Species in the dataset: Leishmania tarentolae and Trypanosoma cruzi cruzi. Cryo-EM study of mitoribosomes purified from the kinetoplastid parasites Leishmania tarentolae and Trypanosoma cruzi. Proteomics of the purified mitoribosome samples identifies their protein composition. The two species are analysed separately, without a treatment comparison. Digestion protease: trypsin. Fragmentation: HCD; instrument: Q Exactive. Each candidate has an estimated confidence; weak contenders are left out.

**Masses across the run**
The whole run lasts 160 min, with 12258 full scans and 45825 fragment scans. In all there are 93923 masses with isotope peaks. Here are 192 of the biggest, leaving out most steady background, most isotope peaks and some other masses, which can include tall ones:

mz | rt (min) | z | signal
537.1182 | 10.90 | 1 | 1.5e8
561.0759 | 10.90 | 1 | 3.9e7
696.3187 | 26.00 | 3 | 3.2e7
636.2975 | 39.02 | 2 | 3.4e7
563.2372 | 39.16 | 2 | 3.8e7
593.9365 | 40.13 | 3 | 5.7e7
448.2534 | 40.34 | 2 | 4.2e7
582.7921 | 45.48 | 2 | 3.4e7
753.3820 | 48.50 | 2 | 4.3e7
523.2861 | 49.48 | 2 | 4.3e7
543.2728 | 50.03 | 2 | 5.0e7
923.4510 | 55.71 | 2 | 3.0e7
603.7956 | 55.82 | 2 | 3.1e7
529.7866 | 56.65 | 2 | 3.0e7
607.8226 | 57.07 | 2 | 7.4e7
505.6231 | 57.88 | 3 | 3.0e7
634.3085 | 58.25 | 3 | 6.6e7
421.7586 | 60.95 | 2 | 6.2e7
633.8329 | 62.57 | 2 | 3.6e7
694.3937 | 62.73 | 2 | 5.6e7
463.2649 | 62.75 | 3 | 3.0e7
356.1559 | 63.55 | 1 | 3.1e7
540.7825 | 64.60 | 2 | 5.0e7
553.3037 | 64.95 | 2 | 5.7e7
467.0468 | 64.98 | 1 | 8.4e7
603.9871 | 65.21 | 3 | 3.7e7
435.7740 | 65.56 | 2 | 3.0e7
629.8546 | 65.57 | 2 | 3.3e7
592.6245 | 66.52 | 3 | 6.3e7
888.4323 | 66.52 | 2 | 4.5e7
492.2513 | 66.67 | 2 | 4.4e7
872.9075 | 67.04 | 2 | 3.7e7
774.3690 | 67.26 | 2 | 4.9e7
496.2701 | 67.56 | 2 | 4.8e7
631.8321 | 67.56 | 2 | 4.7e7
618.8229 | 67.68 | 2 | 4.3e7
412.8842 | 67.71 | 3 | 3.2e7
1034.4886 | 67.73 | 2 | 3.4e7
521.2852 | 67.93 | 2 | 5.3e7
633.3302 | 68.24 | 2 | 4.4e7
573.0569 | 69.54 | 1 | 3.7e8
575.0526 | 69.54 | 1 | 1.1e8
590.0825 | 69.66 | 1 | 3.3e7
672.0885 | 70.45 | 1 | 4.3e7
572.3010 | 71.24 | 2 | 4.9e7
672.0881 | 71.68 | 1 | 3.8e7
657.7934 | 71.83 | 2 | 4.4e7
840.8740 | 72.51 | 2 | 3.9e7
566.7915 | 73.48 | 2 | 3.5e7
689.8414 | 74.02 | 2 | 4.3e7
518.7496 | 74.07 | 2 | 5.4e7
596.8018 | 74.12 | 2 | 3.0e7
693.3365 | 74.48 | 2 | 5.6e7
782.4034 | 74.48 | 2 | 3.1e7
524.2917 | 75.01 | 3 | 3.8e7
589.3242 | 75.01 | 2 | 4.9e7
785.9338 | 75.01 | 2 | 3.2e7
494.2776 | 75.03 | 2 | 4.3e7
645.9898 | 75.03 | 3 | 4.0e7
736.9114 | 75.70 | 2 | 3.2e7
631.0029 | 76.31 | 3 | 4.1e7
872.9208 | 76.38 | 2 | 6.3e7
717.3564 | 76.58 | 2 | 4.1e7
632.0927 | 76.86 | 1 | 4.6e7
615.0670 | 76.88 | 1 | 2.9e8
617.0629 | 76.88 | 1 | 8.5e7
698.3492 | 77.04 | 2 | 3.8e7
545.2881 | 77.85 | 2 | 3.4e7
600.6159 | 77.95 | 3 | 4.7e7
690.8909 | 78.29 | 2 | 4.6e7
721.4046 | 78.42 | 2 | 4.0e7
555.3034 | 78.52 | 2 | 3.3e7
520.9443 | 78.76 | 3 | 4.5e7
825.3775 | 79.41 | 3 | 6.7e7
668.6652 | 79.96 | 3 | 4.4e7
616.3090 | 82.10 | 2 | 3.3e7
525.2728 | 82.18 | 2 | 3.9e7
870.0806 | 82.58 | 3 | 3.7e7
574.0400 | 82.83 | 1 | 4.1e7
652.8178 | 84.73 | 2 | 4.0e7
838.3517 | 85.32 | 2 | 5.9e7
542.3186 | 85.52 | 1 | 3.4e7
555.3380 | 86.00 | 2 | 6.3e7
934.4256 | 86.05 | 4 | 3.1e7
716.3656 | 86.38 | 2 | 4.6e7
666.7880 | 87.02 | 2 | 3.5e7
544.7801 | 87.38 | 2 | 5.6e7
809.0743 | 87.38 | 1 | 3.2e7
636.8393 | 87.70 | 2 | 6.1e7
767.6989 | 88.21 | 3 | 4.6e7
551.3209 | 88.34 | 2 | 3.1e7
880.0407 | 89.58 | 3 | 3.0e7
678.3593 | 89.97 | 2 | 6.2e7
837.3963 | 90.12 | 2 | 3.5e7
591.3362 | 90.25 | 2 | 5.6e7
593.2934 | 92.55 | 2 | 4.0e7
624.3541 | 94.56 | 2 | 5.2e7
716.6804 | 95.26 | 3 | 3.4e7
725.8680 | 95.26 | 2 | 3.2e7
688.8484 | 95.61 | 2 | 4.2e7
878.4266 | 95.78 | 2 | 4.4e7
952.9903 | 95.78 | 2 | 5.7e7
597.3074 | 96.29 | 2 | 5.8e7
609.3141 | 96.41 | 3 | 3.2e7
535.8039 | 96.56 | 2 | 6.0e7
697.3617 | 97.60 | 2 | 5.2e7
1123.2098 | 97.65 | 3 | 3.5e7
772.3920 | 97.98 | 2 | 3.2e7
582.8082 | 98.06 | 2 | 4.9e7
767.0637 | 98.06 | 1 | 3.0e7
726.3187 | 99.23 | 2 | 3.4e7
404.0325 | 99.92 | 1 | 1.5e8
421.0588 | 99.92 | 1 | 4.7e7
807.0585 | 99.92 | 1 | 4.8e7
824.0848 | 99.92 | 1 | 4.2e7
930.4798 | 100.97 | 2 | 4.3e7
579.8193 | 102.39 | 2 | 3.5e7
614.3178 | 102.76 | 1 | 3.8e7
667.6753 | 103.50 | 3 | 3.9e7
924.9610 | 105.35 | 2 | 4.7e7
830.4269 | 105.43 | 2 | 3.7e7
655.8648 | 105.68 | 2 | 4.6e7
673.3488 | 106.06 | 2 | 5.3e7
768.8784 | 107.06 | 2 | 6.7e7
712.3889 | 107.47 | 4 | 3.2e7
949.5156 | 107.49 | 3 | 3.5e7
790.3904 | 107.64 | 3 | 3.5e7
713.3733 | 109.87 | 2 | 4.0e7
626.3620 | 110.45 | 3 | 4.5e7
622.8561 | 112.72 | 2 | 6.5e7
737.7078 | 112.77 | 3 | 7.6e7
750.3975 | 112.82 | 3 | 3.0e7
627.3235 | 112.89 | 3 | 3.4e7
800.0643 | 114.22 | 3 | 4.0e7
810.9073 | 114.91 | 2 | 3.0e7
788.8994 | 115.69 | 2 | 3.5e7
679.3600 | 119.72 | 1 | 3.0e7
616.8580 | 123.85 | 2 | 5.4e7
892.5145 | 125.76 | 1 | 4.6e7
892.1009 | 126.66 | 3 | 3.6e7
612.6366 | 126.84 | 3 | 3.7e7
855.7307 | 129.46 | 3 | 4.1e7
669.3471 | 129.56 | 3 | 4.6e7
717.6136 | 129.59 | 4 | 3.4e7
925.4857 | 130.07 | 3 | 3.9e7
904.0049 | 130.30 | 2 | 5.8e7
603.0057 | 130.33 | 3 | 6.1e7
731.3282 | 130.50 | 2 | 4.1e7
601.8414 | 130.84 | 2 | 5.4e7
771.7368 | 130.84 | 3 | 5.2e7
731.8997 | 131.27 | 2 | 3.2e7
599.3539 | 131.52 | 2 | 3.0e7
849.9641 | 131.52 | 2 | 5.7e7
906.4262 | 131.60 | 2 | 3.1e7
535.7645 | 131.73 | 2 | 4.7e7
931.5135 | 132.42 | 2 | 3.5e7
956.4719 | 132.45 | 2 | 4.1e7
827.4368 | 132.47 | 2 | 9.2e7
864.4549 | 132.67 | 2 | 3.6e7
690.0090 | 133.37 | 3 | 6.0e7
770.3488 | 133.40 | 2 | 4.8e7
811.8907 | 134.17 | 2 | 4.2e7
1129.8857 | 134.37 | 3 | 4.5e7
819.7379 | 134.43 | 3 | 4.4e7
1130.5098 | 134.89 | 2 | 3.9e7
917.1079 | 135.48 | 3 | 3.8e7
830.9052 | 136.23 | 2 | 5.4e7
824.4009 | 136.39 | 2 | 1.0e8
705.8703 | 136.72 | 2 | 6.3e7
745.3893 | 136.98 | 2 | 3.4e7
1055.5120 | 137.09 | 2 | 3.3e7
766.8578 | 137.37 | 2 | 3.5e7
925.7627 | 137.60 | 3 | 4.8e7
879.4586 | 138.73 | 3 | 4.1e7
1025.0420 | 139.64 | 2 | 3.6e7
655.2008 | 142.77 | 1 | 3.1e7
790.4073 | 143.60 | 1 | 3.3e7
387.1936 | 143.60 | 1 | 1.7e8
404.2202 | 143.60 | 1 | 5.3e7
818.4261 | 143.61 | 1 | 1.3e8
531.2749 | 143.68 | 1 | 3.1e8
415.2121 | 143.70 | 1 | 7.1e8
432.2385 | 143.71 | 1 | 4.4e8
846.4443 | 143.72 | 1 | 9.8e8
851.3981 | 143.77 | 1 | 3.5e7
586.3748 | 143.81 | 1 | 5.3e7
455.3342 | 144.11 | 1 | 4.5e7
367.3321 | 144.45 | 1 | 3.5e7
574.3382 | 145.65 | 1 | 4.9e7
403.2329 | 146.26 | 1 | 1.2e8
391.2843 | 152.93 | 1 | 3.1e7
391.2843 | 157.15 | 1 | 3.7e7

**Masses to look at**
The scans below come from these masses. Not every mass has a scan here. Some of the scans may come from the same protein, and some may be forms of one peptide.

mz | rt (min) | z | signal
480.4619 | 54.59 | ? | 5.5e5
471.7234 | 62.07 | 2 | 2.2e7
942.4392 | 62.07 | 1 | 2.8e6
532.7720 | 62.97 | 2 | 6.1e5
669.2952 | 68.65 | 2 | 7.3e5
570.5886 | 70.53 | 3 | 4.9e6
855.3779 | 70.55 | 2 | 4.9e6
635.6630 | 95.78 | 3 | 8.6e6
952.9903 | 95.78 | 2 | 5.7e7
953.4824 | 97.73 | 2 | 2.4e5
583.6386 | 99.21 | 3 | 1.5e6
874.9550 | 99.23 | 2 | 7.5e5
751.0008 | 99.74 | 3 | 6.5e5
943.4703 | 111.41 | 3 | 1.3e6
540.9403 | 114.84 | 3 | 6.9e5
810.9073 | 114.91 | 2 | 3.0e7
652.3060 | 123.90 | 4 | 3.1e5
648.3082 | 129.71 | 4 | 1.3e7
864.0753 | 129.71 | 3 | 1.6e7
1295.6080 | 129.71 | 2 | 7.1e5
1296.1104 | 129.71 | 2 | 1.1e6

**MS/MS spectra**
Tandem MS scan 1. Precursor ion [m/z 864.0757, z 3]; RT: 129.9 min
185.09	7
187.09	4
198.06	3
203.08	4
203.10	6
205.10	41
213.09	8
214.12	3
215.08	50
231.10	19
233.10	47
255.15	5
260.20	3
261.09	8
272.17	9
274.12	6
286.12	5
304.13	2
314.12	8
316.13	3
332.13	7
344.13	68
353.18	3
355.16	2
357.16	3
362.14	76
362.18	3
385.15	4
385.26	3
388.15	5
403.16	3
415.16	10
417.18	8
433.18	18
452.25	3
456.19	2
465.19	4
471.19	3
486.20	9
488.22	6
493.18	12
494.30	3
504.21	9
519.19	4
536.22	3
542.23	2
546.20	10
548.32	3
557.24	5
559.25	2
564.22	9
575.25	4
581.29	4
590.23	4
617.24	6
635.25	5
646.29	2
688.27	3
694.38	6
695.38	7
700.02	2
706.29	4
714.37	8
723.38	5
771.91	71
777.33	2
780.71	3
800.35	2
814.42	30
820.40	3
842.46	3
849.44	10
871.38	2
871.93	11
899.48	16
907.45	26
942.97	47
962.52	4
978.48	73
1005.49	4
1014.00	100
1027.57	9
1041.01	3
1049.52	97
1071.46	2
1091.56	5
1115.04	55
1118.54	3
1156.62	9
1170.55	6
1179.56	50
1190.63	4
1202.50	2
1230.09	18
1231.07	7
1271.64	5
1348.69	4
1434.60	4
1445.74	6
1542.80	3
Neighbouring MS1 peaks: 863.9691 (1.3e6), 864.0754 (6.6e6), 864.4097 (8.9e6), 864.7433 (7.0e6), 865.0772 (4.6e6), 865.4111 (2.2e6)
Ion assignments: y2 at 272.17 | y3 at 385.26 | y4 at 548.32 | y5 at 695.38 | y6 at 842.46 | y7 at 899.48 | y8 at 1027.57 | y9 at 1156.62 | y10 at 1271.64 | y11++ at 714.37 | y13++ at 814.42 | y14++ at 871.93 | y15++ at 907.45 | y16++ at 942.97 | y17++ at 978.48 | y18++ at 1014.00 | y19++ at 1049.52 | y20++ at 1115.04 | y21++ at 1179.56 | y22++ at 1230.09 | y22+++ at 820.40 | b2 at 233.10 | b3 at 362.14 | b4 at 493.18 | b5 at 564.22 | b6 at 635.25 | b7 at 706.29 | b8 at 777.33 | b14 at 1434.60 | y2-NH3 at 255.15 | y18-NH3++ at 1005.49 | y19-NH3++ at 1041.01 | y21-H2O++ at 1170.55 | b2-H2O at 215.08 | b3-H2O at 344.13 | b5-H2O at 546.20 | b6-H2O at 617.24 | b7-H2O at 688.27 | a2 at 205.10 | a4 at 465.19 | a5 at 536.22 | internal MA at 203.08 | internal TE-CO at 203.10 | internal TE-H2O at 213.09 | internal AAA at 214.12 | internal TE at 231.10 | internal EM at 261.09 | internal MAA at 274.12 | internal EMA-H2O at 314.12 | internal EMA at 332.13 | internal EMAA at 403.16 | internal TEMA at 433.18
Ranked matches:
- MTEMAAAAADAERDEKGFFYLPR | 99%

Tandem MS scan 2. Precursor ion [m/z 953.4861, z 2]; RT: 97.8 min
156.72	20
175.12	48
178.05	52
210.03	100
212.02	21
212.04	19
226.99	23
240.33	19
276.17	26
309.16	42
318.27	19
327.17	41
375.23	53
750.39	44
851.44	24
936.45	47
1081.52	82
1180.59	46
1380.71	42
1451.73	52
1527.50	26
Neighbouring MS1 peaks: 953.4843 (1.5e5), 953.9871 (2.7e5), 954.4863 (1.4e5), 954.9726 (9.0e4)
Ion assignments: y1 at 175.12 | y2 at 276.17 | y3 at 375.23 | y6 at 750.39 | y7 at 851.44 | y9 at 1081.52 | y10 at 1180.59 | y12 at 1380.71 | y13 at 1451.73 | b4 at 327.17 | b4-H2O at 309.16
Ranked matches:
- GAPTQASLVTETPYN[Deamidated]VTR | 98%

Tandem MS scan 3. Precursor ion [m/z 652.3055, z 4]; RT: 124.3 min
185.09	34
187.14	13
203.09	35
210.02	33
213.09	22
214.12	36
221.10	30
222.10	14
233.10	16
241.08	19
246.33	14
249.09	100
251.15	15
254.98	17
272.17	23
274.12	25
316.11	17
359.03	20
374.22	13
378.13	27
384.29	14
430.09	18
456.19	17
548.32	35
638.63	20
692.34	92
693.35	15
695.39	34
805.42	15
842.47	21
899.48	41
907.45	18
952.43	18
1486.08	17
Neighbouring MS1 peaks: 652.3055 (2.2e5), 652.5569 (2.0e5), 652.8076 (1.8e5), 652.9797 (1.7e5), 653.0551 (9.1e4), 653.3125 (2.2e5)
Relative to scan 1, this peptide measures about 15.99 Da heavier. Recurring here: that scan's y2, y4, y5, y6, y7 and y15++. Shifted by that mass: scan 1's b2 to 249.09, b3 to 378.13.
Ion assignments: y2 at 272.17 | y4 at 548.32 | y5 at 695.39 | y6 at 842.47 | y7 at 899.48 | y15++ at 907.45 | b2 at 249.09 | b3 at 378.13 | y13-H2O++ at 805.42 | b2-CH4SO at 185.09 | a2 at 221.10 | internal AAA at 214.12 | internal MAA at 274.12
Ranked matches:
- M[Oxidation]TEMAAAAADAERDEKGFFYLPR | 70%
- MTEM[Oxidation]AAAAADAERDEKGFFYLPR | 15%
Localization is not certain.

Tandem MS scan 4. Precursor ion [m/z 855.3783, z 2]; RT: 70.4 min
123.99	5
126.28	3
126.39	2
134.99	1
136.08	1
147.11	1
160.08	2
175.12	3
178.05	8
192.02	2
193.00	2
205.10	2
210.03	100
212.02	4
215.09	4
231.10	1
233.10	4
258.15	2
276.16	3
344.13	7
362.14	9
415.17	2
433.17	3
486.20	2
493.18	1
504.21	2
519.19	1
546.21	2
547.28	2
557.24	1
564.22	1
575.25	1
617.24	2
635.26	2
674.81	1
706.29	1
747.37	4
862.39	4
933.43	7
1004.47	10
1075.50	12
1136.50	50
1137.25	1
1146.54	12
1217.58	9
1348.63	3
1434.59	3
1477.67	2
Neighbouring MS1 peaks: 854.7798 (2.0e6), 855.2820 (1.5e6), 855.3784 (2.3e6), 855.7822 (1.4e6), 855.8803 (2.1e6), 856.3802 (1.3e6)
Relative to scan 1, the neutral mass is about 880.46 Da lighter. The peaks in common include scan 1's b2, b3, b4, b5, b6, b7 and b14. Shifted by that mass, divided by the ion's charge: that scan's y8 to 147.11 (y1 here), y9 to 276.16 (y2 here), y20++ to 674.81 (y13++ here).
Ion assignments: y1 at 147.11 | y2 at 276.16 | y4 at 547.28 | y6 at 747.37 | y7 at 862.39 | y8 at 933.43 | y9 at 1004.47 | y10 at 1075.50 | y11 at 1146.54 | y12 at 1217.58 | y13 at 1348.63 | y13++ at 674.81 | y14 at 1477.67 | b2 at 233.10 | b3 at 362.14 | b4 at 493.18 | b5 at 564.22 | b6 at 635.26 | b7 at 706.29 | b14 at 1434.59 | y2-H2O at 258.15 | b2-H2O at 215.09 | b3-H2O at 344.13 | b5-H2O at 546.21 | b6-H2O at 617.24 | a2 at 205.10 | internal TEMA at 433.17
Ranked matches:
- MTEMAAAAADAERDEK | 99%

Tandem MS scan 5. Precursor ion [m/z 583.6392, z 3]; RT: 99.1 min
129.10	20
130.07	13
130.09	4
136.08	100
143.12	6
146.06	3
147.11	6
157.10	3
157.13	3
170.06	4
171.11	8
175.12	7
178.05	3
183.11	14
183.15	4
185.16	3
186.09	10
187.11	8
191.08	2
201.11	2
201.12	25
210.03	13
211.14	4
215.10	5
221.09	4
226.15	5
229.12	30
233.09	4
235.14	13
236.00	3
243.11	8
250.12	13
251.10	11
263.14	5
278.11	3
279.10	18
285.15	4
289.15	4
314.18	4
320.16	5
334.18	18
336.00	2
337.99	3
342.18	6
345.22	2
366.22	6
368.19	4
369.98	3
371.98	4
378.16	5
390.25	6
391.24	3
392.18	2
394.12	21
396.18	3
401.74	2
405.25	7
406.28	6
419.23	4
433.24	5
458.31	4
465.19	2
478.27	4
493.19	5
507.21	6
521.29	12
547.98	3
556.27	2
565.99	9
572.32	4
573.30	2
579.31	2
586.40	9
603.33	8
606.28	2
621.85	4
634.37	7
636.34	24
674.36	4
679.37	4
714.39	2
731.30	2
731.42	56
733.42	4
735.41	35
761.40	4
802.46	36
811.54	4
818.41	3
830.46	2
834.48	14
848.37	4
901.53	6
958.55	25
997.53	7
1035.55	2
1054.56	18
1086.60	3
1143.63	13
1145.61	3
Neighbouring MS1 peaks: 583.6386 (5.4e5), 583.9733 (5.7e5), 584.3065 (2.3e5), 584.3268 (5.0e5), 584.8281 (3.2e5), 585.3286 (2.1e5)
Ion assignments: y1 at 147.11 | y3 at 390.25 | y4 at 521.29 | y5 at 634.37 | y6 at 731.42 | y6++ at 366.22 | y7 at 802.46 | y7++ at 401.74 | y8 at 901.53 | y9 at 958.55 | y10 at 1086.60 | y11 at 1143.63 | y11++ at 572.32 | y13++ at 679.37 | y15++ at 818.41 | b2 at 229.12 | b3 at 392.18 | b4 at 507.21 | b5 at 606.28 | b8 at 848.37 | y1-H2O at 129.10 | y1-NH3 at 130.09 | y6-NH3 at 714.39 | a2 at 201.12 | internal VA-CO at 143.12 | internal VG at 157.10 | internal VA at 171.11 | internal PL-CO at 183.15 | internal GQ at 186.09 | internal DV-CO at 187.11 | internal PL at 211.14 | internal DV at 215.10 | internal GQG at 243.11 | internal DY-CO at 251.10 | internal DY at 279.10 | internal VGQ at 285.15 | internal VGQG at 342.18 | internal YDV at 378.16 | internal DYD at 394.12 | internal DYDV at 493.19 | Y immonium at 136.08
Ranked matches:
- IDYDVGQGVAPLMSRK | 99%

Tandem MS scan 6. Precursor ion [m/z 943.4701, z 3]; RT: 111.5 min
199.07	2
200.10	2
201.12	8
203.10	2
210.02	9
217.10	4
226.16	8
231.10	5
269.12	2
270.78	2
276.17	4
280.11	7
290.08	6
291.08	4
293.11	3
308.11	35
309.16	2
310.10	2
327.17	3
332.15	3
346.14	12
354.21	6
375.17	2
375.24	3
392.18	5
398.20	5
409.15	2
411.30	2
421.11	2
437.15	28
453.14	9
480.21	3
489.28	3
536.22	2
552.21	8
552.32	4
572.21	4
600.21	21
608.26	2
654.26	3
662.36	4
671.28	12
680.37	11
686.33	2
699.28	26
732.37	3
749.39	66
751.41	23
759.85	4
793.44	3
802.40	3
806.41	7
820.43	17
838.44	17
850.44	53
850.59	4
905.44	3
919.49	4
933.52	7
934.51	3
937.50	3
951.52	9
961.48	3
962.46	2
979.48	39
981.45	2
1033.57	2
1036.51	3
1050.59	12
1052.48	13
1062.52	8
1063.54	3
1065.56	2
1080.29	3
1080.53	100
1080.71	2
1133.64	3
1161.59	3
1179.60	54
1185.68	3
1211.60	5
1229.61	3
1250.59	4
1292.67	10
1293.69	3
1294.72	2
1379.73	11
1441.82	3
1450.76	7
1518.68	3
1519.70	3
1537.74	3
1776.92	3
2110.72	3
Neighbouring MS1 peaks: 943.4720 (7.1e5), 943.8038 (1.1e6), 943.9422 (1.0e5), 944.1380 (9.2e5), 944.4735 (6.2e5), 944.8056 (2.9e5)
Ion assignments: y2 at 276.17 | y3 at 375.24 | y4 at 489.28 | y6 at 749.39 | y7 at 850.44 | y8 at 979.48 | y9 at 1080.53 | y10 at 1179.60 | y12 at 1379.73 | y13 at 1450.76 | y16 at 1776.92 | y20++ at 1065.56 | b2 at 308.11 | b3 at 437.15 | b4 at 600.21 | b5 at 699.28 | b8 at 981.45 | b9 at 1052.48 | b11 at 1250.59 | y6-NH3 at 732.37 | y8-H2O at 961.48 | y8-NH3 at 962.46 | y9-H2O at 1062.52 | y10-H2O at 1161.59 | b14-NH3 at 1519.70 | b14-H2O++ at 759.85 | a2 at 280.11 | a4 at 572.21 | a5 at 671.28 | internal QA at 200.10 | internal SL at 201.12 | internal TE-CO at 203.10 | internal PK at 226.16 | internal TE at 231.10 | internal C[Carbamidomethyl]E at 290.08 | internal EY at 293.11 | internal PTQ-H2O at 309.16 | internal PTQ at 327.17 | internal TET at 332.15 | internal PKGA at 354.21 | internal PYN at 375.17 | internal EYV at 392.18 | internal APTQ at 398.20 | internal C[Carbamidomethyl]EY at 453.14 | internal C[Carbamidomethyl]EYV at 552.21 | internal PKGAPT at 552.32
Ranked matches:
- FC[Carbamidomethyl]EYVPKGAPTQASLVTETPYNVTR | 99%

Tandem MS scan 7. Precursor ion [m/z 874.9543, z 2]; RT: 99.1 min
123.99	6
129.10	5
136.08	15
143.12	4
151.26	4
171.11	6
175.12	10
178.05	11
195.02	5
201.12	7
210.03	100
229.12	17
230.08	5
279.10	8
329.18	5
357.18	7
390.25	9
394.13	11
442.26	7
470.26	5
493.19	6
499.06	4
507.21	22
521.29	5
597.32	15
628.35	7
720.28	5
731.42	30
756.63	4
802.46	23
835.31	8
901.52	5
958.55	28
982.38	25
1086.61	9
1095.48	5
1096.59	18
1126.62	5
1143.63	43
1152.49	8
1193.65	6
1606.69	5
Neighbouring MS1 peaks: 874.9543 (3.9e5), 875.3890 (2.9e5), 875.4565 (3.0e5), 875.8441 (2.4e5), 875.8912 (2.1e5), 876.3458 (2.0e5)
The same neutral mass as scan 5, in a different charge state and at about the same time. The peaks in common include scan 5's y3, y4, y6, y7, y8, y9, y10 and y11.
Ion assignments: y3 at 390.25 | y4 at 521.29 | y6 at 731.42 | y7 at 802.46 | y8 at 901.52 | y9 at 958.55 | y10 at 1086.61 | y11 at 1143.63 | b2 at 229.12 | b4 at 507.21 | y1-H2O at 129.10 | y8-H2O++ at 442.26 | y11-NH3 at 1126.62 | a2 at 201.12 | internal VA-CO at 143.12 | internal VA at 171.11 | internal DY at 279.10 | internal DYD at 394.13 | internal DYDV at 493.19 | Y immonium at 136.08
Ranked matches:
- IDYDVGQGVAPLMSRK | 99%

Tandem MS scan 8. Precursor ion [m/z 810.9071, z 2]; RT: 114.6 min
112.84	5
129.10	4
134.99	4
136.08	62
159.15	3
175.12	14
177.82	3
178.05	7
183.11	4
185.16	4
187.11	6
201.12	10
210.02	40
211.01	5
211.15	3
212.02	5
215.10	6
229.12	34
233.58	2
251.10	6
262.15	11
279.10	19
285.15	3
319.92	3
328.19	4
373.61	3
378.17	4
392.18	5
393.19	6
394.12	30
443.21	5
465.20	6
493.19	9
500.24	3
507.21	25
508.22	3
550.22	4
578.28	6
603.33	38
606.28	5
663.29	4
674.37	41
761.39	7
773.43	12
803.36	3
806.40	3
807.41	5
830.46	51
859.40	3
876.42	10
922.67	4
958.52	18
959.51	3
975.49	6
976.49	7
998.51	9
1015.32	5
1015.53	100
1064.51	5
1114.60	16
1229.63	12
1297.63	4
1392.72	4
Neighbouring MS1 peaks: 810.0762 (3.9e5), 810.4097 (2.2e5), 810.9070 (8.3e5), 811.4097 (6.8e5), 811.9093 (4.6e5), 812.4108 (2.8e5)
Relative to scan 7, the neutral mass is about 128.09 Da lighter. The peaks in common include scan 7's b2 and b4. Shifted by that mass: that scan's y3 to 262.15 (y2 here), y4 to 393.19 (y3 here), y6 to 603.33 (y5 here), y7 to 674.37 (y6 here), y8 to 773.43 (y7 here).
Ion assignments: y1 at 175.12 | y2 at 262.15 | y3 at 393.19 | y5 at 603.33 | y6 at 674.37 | y7 at 773.43 | y8 at 830.46 | y9 at 958.52 | y10 at 1015.53 | y11 at 1114.60 | y12 at 1229.63 | b2 at 229.12 | b3 at 392.18 | b4 at 507.21 | b5 at 606.28 | y10-NH3 at 998.51 | a2 at 201.12 | a5 at 578.28 | internal DV-CO at 187.11 | internal PL at 211.15 | internal DV at 215.10 | internal DY-CO at 251.10 | internal DY at 279.10 | internal VGQ at 285.15 | internal YDV at 378.17 | internal DYD at 394.12 | internal DYDV at 493.19 | Y immonium at 136.08
Ranked matches:
- IDYDVGQGVAPLMSR | 99%

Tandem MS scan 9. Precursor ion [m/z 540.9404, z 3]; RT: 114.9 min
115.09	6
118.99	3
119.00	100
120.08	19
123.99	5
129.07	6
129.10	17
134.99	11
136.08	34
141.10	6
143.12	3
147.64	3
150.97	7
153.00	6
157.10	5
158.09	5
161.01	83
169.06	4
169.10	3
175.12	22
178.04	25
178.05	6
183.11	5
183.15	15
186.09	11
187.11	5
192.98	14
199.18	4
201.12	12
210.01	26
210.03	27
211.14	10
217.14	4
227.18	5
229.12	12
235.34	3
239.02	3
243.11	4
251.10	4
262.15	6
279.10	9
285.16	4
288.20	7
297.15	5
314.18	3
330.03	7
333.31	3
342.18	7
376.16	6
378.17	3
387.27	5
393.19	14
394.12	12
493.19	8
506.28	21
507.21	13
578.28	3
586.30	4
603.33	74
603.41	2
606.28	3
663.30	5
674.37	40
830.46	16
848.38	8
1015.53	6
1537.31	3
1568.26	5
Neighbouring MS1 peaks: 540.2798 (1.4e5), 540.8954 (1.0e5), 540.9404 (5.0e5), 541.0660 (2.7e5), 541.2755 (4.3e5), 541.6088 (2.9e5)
The same neutral mass as scan 8, in a different charge state and at about the same time. Shared peaks include scan 8's b5, y1, y2, y3, y5, y6, y8 and y10.
Ion assignments: y1 at 175.12 | y2 at 262.15 | y3 at 393.19 | y4 at 506.28 | y5 at 603.33 | y6 at 674.37 | y8 at 830.46 | y10 at 1015.53 | b2 at 229.12 | b4 at 507.21 | b5 at 606.28 | b6 at 663.30 | b8 at 848.38 | y1-NH3 at 158.09 | y3-NH3 at 376.16 | y5-NH3 at 586.30 | a2 at 201.12 | a5 at 578.28 | internal GQG at 243.11 | internal VGQ at 285.16 | internal VGQG at 342.18 | internal YDV at 378.17 | internal DYD at 394.12 | internal DYDV at 493.19 | Y immonium at 136.08
Ranked matches:
- IDYDVGQGVAPLMSR | 99%

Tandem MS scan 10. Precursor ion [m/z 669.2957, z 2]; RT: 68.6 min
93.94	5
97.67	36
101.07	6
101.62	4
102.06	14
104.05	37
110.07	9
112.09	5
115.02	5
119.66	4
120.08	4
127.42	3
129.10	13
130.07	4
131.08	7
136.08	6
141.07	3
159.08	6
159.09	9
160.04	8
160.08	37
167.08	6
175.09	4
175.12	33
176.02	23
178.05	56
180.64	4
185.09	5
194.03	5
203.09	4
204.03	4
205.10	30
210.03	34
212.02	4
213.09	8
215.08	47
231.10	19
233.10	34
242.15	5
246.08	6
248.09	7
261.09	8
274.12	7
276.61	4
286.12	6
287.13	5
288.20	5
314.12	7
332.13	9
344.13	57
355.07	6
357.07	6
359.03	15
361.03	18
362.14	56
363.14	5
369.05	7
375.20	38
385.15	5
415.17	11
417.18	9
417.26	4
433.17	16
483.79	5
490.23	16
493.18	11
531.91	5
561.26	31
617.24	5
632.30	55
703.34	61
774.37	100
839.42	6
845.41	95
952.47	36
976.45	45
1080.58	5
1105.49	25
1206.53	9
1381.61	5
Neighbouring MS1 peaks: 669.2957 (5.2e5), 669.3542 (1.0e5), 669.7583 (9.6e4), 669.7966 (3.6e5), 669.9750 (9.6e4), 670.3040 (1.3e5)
Relative to scan 4, the neutral mass is about 372.17 Da lighter. Recurring here: that scan's b2, b3 and b4. Moved by the same mass: scan 4's y4 to 175.12 (y1 here), y6 to 375.20 (y3 here), y7 to 490.23 (y4 here), y8 to 561.26 (y5 here), y9 to 632.30 (y6 here).
Ion assignments: y1 at 175.12 | y3 at 375.20 | y4 at 490.23 | y5 at 561.26 | y6 at 632.30 | y7 at 703.34 | y8 at 774.37 | y9 at 845.41 | y10 at 976.45 | y11 at 1105.49 | b2 at 233.10 | b3 at 362.14 | b4 at 493.18 | y2-NH3 at 287.13 | b2-H2O at 215.08 | b3-H2O at 344.13 | b6-H2O at 617.24 | a2 at 205.10 | internal MA-CO at 175.09 | internal MA at 203.09 | internal TE-H2O at 213.09 | internal TE at 231.10 | internal EM at 261.09 | internal MAA at 274.12 | internal EMA-H2O at 314.12 | internal EMA at 332.13 | internal TEMA at 433.17 | E immonium at 102.06 | M immonium at 104.05 | R-NH3 immonium at 112.09
Ranked matches:
- MTEMAAAAADAER | 99%

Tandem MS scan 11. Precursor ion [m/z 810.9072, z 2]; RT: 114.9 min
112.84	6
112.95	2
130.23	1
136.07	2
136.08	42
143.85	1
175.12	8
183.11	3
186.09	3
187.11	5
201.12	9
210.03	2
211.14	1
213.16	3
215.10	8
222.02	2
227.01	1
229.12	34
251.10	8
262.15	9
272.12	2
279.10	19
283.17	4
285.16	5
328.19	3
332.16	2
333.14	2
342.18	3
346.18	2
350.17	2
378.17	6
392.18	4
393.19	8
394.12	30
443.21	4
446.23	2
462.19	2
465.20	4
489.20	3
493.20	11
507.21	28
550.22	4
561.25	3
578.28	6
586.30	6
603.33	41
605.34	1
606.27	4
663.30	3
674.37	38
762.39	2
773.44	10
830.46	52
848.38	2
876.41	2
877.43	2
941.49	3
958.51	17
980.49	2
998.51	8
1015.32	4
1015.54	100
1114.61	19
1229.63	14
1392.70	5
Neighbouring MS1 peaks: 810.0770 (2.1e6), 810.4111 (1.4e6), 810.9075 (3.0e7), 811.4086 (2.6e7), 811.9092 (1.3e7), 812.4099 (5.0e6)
Same precursor as scan 8 and at about the same time. Shared peaks include that scan's y5, y6, y7, y8, y9, y10, y11 and y12.
Ion assignments: y1 at 175.12 | y2 at 262.15 | y3 at 393.19 | y5 at 603.33 | y6 at 674.37 | y7 at 773.44 | y8 at 830.46 | y9 at 958.51 | y10 at 1015.54 | y11 at 1114.61 | y12 at 1229.63 | y13 at 1392.70 | b2 at 229.12 | b3 at 392.18 | b4 at 507.21 | b5 at 606.27 | b6 at 663.30 | b8 at 848.38 | y5-NH3 at 586.30 | y9-NH3 at 941.49 | y10-NH3 at 998.51 | b4-H2O at 489.20 | a2 at 201.12 | a5 at 578.28 | internal GQ at 186.09 | internal DV-CO at 187.11 | internal PL at 211.14 | internal DV at 215.10 | internal DY-CO at 251.10 | internal DVG at 272.12 | internal DY at 279.10 | internal VGQ at 285.16 | internal VGQG at 342.18 | internal YDV at 378.17 | internal DYD at 394.12 | internal DYDV at 493.20 | Y immonium at 136.08
Ranked matches:
- IDYDVGQGVAPLMSR | 99%

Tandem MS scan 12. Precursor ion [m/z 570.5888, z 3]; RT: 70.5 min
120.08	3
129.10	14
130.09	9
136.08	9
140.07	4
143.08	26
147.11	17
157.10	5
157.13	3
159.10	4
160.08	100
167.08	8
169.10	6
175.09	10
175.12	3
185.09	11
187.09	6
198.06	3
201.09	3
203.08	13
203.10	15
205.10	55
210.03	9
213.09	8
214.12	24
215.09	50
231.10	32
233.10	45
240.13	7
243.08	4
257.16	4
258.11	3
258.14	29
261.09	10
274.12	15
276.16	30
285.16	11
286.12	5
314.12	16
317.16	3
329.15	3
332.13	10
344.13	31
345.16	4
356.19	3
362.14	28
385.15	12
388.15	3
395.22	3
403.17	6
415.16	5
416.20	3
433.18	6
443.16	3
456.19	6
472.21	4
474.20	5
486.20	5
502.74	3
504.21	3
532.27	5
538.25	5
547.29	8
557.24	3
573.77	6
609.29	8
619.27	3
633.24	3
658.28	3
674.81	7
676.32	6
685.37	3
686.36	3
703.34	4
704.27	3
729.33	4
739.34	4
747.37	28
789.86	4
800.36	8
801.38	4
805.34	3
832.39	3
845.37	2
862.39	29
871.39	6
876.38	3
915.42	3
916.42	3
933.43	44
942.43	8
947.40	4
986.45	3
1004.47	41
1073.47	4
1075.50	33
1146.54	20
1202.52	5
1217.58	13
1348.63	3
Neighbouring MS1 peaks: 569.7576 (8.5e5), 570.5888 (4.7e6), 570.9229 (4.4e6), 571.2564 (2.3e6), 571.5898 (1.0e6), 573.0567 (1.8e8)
The same neutral mass as scan 4, at another charge and at about the same time. Shared peaks include scan 4's y7, y8, y9, y10, y11, y12, y13 and y13++.
Ion assignments: y1 at 147.11 | y2 at 276.16 | y4 at 547.29 | y5 at 676.32 | y6 at 747.37 | y7 at 862.39 | y8 at 933.43 | y9 at 1004.47 | y9++ at 502.74 | y10 at 1075.50 | y10++ at 538.25 | y11 at 1146.54 | y11++ at 573.77 | y12 at 1217.58 | y12++ at 609.29 | y13 at 1348.63 | y13++ at 674.81 | y14++ at 739.34 | y15++ at 789.86 | b2 at 233.10 | b3 at 362.14 | y1-H2O at 129.10 | y1-NH3 at 130.09 | y2-H2O at 258.14 | y3-H2O++ at 187.09 | y7-NH3 at 845.37 | y8-H2O at 915.42 | y9-H2O at 986.45 | b2-H2O at 215.09 | b3-H2O at 344.13 | a2 at 205.10 | internal AA at 143.08 | internal MA-CO at 175.09 | internal AE at 201.09 | internal MA at 203.08 | internal TE-CO at 203.10 | internal TE-H2O at 213.09 | internal AAA at 214.12 | internal TE at 231.10 | internal EM-H2O at 243.08 | internal AAD at 258.11 | internal EM at 261.09 | internal MAA at 274.12 | internal AAAA at 285.16 | internal EMA-H2O at 314.12 | internal AAAD at 329.15 | internal EMA at 332.13 | internal MAAA at 345.16 | internal EMAA at 403.17 | internal TEMA at 433.18 | internal DAER at 472.21 | y8-H2O iso1 at 916.42
Ranked matches:
- MTEMAAAAADAERDEK | 99%

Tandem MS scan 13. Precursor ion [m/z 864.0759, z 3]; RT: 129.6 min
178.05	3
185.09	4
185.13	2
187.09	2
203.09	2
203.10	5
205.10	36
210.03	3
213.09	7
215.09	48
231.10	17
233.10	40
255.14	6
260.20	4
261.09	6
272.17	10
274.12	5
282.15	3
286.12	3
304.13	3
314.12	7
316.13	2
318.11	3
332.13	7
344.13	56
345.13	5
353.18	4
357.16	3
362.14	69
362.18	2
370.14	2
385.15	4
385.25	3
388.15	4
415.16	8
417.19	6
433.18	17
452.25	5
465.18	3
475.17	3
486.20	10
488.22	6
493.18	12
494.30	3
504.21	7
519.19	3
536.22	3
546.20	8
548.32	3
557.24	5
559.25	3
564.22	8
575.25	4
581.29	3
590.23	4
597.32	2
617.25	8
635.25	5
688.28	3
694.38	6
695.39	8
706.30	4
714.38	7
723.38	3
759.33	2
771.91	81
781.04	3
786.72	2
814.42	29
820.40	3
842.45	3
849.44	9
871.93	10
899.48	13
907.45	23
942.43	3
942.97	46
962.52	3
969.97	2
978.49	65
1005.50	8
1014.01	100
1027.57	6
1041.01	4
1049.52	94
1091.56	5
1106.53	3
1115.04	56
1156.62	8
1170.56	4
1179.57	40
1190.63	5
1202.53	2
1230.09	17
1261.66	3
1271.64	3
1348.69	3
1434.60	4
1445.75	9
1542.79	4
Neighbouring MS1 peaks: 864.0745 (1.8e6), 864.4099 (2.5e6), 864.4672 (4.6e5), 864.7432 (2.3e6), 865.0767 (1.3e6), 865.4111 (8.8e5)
The same precursor as scan 1 and at about the same time. Shared peaks include that scan's y16++, y17++, y18++, y19++, y20++, y21++, y22++ and y22+++.
Ion assignments: y2 at 272.17 | y3 at 385.25 | y4 at 548.32 | y5 at 695.39 | y7 at 899.48 | y8 at 1027.57 | y9 at 1156.62 | y10 at 1271.64 | y11++ at 714.38 | y13++ at 814.42 | y14++ at 871.93 | y15++ at 907.45 | y16++ at 942.97 | y17++ at 978.49 | y18++ at 1014.01 | y19++ at 1049.52 | y20++ at 1115.04 | y21++ at 1179.57 | y21+++ at 786.72 | y22++ at 1230.09 | y22+++ at 820.40 | b2 at 233.10 | b3 at 362.14 | b4 at 493.18 | b5 at 564.22 | b6 at 635.25 | b7 at 706.30 | b14 at 1434.60 | y2-NH3 at 255.14 | y17-NH3++ at 969.97 | y19-NH3++ at 1041.01 | y20-NH3++ at 1106.53 | y21-H2O++ at 1170.56 | b2-H2O at 215.09 | b3-H2O at 344.13 | b4-H2O at 475.17 | b5-H2O at 546.20 | b6-H2O at 617.25 | b7-H2O at 688.28 | b8-H2O at 759.33 | a2 at 205.10 | a4 at 465.18 | a5 at 536.22 | internal MA at 203.09 | internal TE-CO at 203.10 | internal TE-H2O at 213.09 | internal TE at 231.10 | internal EM at 261.09 | internal MAA at 274.12 | internal EMA-H2O at 314.12 | internal EMA at 332.13 | internal TEMA at 433.18
Ranked matches:
- MTEMAAAAADAERDEKGFFYLPR | 99%

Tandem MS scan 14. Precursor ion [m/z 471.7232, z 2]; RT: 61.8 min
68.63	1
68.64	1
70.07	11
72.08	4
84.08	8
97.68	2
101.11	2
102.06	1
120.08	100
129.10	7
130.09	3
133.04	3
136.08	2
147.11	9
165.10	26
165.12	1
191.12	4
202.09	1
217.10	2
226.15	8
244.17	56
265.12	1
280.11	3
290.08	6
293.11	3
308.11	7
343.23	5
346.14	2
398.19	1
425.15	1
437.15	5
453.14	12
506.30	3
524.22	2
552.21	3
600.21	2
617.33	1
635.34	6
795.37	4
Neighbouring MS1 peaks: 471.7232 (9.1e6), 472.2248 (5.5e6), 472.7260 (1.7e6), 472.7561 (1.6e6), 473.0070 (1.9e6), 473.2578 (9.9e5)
Compared with scan 6, the neutral mass is about 1885.96 Da lighter. The peaks in common include scan 6's b2, b3 and b4.
Ion assignments: y1 at 147.11 | y2 at 244.17 | y3 at 343.23 | y4 at 506.30 | y5 at 635.34 | y6 at 795.37 | y6++ at 398.19 | b2 at 308.11 | b3 at 437.15 | b4 at 600.21 | y1-H2O at 129.10 | y1-NH3 at 130.09 | y2-H2O at 226.15 | y5-H2O at 617.33 | a2 at 280.11 | internal EY-CO at 265.12 | internal C[Carbamidomethyl]E at 290.08 | internal EY at 293.11 | internal C[Carbamidomethyl]EY at 453.14 | internal C[Carbamidomethyl]EYV at 552.21 | P immonium at 70.07 | V immonium at 72.08 | K-NH3 immonium at 84.08 | K immonium at 101.11 | E immonium at 102.06 | F immonium at 120.08 | C(cam) immonium at 133.04 | Y immonium at 136.08
Ranked matches:
- FC[Carbamidomethyl]EYVPK | 99%

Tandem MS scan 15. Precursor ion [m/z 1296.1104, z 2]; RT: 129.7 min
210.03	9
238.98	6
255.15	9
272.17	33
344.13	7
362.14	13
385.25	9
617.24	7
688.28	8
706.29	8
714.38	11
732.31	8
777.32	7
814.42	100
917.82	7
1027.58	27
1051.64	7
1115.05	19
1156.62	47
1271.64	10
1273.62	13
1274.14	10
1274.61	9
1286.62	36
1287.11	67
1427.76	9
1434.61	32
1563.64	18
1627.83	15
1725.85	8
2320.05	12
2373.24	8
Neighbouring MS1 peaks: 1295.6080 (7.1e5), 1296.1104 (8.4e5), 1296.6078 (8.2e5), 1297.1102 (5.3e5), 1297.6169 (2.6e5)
Ion assignments: y2 at 272.17 | y3 at 385.25 | y8 at 1027.58 | y9 at 1156.62 | y10 at 1271.64 | y11 at 1427.76 | y11++ at 714.38 | y13 at 1627.83 | y13++ at 814.42 | y20++ at 1115.05 | b3 at 362.14 | b7 at 706.29 | b8 at 777.32 | b14 at 1434.61 | b15 at 1563.64 | y2-NH3 at 255.15 | y14-NH3 at 1725.85 | b3-H2O at 344.13 | b6-H2O at 617.24 | b7-H2O at 688.28 | p-H2O++ at 1286.62 | p-NH3++ at 1287.11
Ranked matches:
- MTEMAAAAADAERDEKGFFYLPR via the M+1 peak | 90%

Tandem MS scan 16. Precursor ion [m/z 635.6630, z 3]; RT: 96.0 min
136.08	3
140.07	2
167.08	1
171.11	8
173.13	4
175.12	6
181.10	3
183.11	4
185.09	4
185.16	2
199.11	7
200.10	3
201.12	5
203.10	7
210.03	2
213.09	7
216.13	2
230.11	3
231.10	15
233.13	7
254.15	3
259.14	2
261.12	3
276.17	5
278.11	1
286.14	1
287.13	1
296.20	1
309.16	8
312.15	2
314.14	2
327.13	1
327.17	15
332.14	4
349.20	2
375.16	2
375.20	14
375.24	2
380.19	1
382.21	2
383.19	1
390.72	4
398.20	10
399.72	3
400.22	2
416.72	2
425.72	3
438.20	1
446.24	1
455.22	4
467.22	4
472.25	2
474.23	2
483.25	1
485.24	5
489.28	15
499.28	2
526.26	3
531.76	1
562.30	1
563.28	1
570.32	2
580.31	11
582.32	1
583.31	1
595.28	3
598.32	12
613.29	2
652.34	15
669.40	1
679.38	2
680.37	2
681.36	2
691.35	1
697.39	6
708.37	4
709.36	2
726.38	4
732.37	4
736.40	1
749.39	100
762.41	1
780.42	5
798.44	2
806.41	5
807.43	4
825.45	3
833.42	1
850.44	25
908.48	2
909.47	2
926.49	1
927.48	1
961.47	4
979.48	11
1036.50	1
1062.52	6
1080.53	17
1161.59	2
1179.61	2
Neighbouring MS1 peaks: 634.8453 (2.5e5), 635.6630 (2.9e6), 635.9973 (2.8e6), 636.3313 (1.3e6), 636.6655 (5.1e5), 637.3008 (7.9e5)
Against scan 2, the neutral mass is about 0.99 Da lighter. The peaks in common include that scan's b4, y1, y2 and y3. Shifted by that mass: that scan's y6 to 749.39, y7 to 850.44, y9 to 1080.53, y10 to 1179.61.
Ion assignments: y1 at 175.12 | y2 at 276.17 | y3 at 375.24 | y4 at 489.28 | y5 at 652.34 | y6 at 749.39 | y6++ at 375.20 | y7 at 850.44 | y7++ at 425.72 | y8 at 979.48 | y9 at 1080.53 | y10 at 1179.61 | b4 at 327.17 | b5 at 455.22 | b6 at 526.26 | b7 at 613.29 | b8 at 726.38 | b9 at 825.45 | b10 at 926.49 | y2-NH3 at 259.14 | y4-NH3 at 472.25 | y6-NH3 at 732.37 | y7-NH3 at 833.42 | y7-H2O++ at 416.72 | y8-H2O at 961.47 | y9-H2O at 1062.52 | y9-H2O++ at 531.76 | y10-H2O at 1161.59 | y12-H2O++ at 681.36 | b4-H2O at 309.16 | b5-NH3 at 438.20 | b7-H2O at 595.28 | b8-H2O at 708.37 | b10-H2O at 908.48 | b10-NH3 at 909.47 | internal PT-CO at 171.11 | internal SL-CO at 173.13 | internal PT-H2O at 181.10 | internal SL-H2O at 183.11 | internal PT at 199.11 | internal QA at 200.10 | internal SL at 201.12 | internal TE-CO at 203.10 | internal TE-H2O at 213.09 | internal TQ at 230.11 | internal TE at 231.10 | internal PY-CO at 233.13 | internal PY at 261.12 | internal YN at 278.11 | internal QAS at 287.13 | internal TET-H2O at 314.14 | internal TET at 332.14 | internal PYN at 375.16 | internal APTQ at 398.20 | internal QASL at 400.22 | internal PYNV at 474.23 | internal PTQAS at 485.24 | internal PTQASL at 598.32 | Y immonium at 136.08
Ranked matches:
- GAPTQASLVTETPYNVTR | 99%

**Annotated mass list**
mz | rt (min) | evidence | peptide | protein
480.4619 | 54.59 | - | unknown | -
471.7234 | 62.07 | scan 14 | FC[Carbamidomethyl]EYVPK | Superoxide dismutase, putative (A0A640KMR3)
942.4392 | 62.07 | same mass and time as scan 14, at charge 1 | FC[Carbamidomethyl]EYVPK | Superoxide dismutase, putative (A0A640KMR3)
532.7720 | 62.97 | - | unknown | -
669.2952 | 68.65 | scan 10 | MTEMAAAAADAER | Superoxide dismutase, putative (A0A640KMR3)
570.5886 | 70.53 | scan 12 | MTEMAAAAADAERDEK | Superoxide dismutase, putative (A0A640KMR3)
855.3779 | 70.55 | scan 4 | MTEMAAAAADAERDEK | Superoxide dismutase, putative (A0A640KMR3)
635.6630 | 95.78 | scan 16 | GAPTQASLVTETPYNVTR | Superoxide dismutase, putative (A0A640KMR3)
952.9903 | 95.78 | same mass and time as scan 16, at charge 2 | GAPTQASLVTETPYNVTR | Superoxide dismutase, putative (A0A640KMR3)
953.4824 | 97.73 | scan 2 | GAPTQASLVTETPYN[Deamidated]VTR | Superoxide dismutase, putative (A0A640KMR3)
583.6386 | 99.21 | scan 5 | IDYDVGQGVAPLMSRK | Superoxide dismutase, putative (A0A640KMR3)
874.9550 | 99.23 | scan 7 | IDYDVGQGVAPLMSRK | Superoxide dismutase, putative (A0A640KMR3)
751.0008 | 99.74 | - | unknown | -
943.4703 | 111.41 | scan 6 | FC[Carbamidomethyl]EYVPKGAPTQASLVTETPYNVTR | Superoxide dismutase, putative (A0A640KMR3)
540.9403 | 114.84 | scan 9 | IDYDVGQGVAPLMSR | Superoxide dismutase, putative (A0A640KMR3)
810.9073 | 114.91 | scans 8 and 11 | IDYDVGQGVAPLMSR | Superoxide dismutase, putative (A0A640KMR3)
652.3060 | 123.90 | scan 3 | M[Oxidation]TEMAAAAADAERDEKGFFYLPR (site uncertain) | Superoxide dismutase, putative (A0A640KMR3)
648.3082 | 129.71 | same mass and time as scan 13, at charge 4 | MTEMAAAAADAERDEKGFFYLPR | Superoxide dismutase, putative (A0A640KMR3)
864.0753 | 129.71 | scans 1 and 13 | MTEMAAAAADAERDEKGFFYLPR | Superoxide dismutase, putative (A0A640KMR3)
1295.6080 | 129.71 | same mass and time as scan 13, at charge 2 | MTEMAAAAADAERDEKGFFYLPR | Superoxide dismutase, putative (A0A640KMR3)
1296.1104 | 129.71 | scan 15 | MTEMAAAAADAERDEKGFFYLPR via the M+1 peak | Superoxide dismutase, putative (A0A640KMR3)

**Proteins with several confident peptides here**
- Scans 1, 2, 3, 4, 5, 6, 7, 8, 9, 10, 11, 12, 13, 14, 15 and 16: 8 peptides of Superoxide dismutase, putative (LtaPh_3027600, A0A640KMR3). These scans cover residues 9-33 and 37-75 of its 268 residues.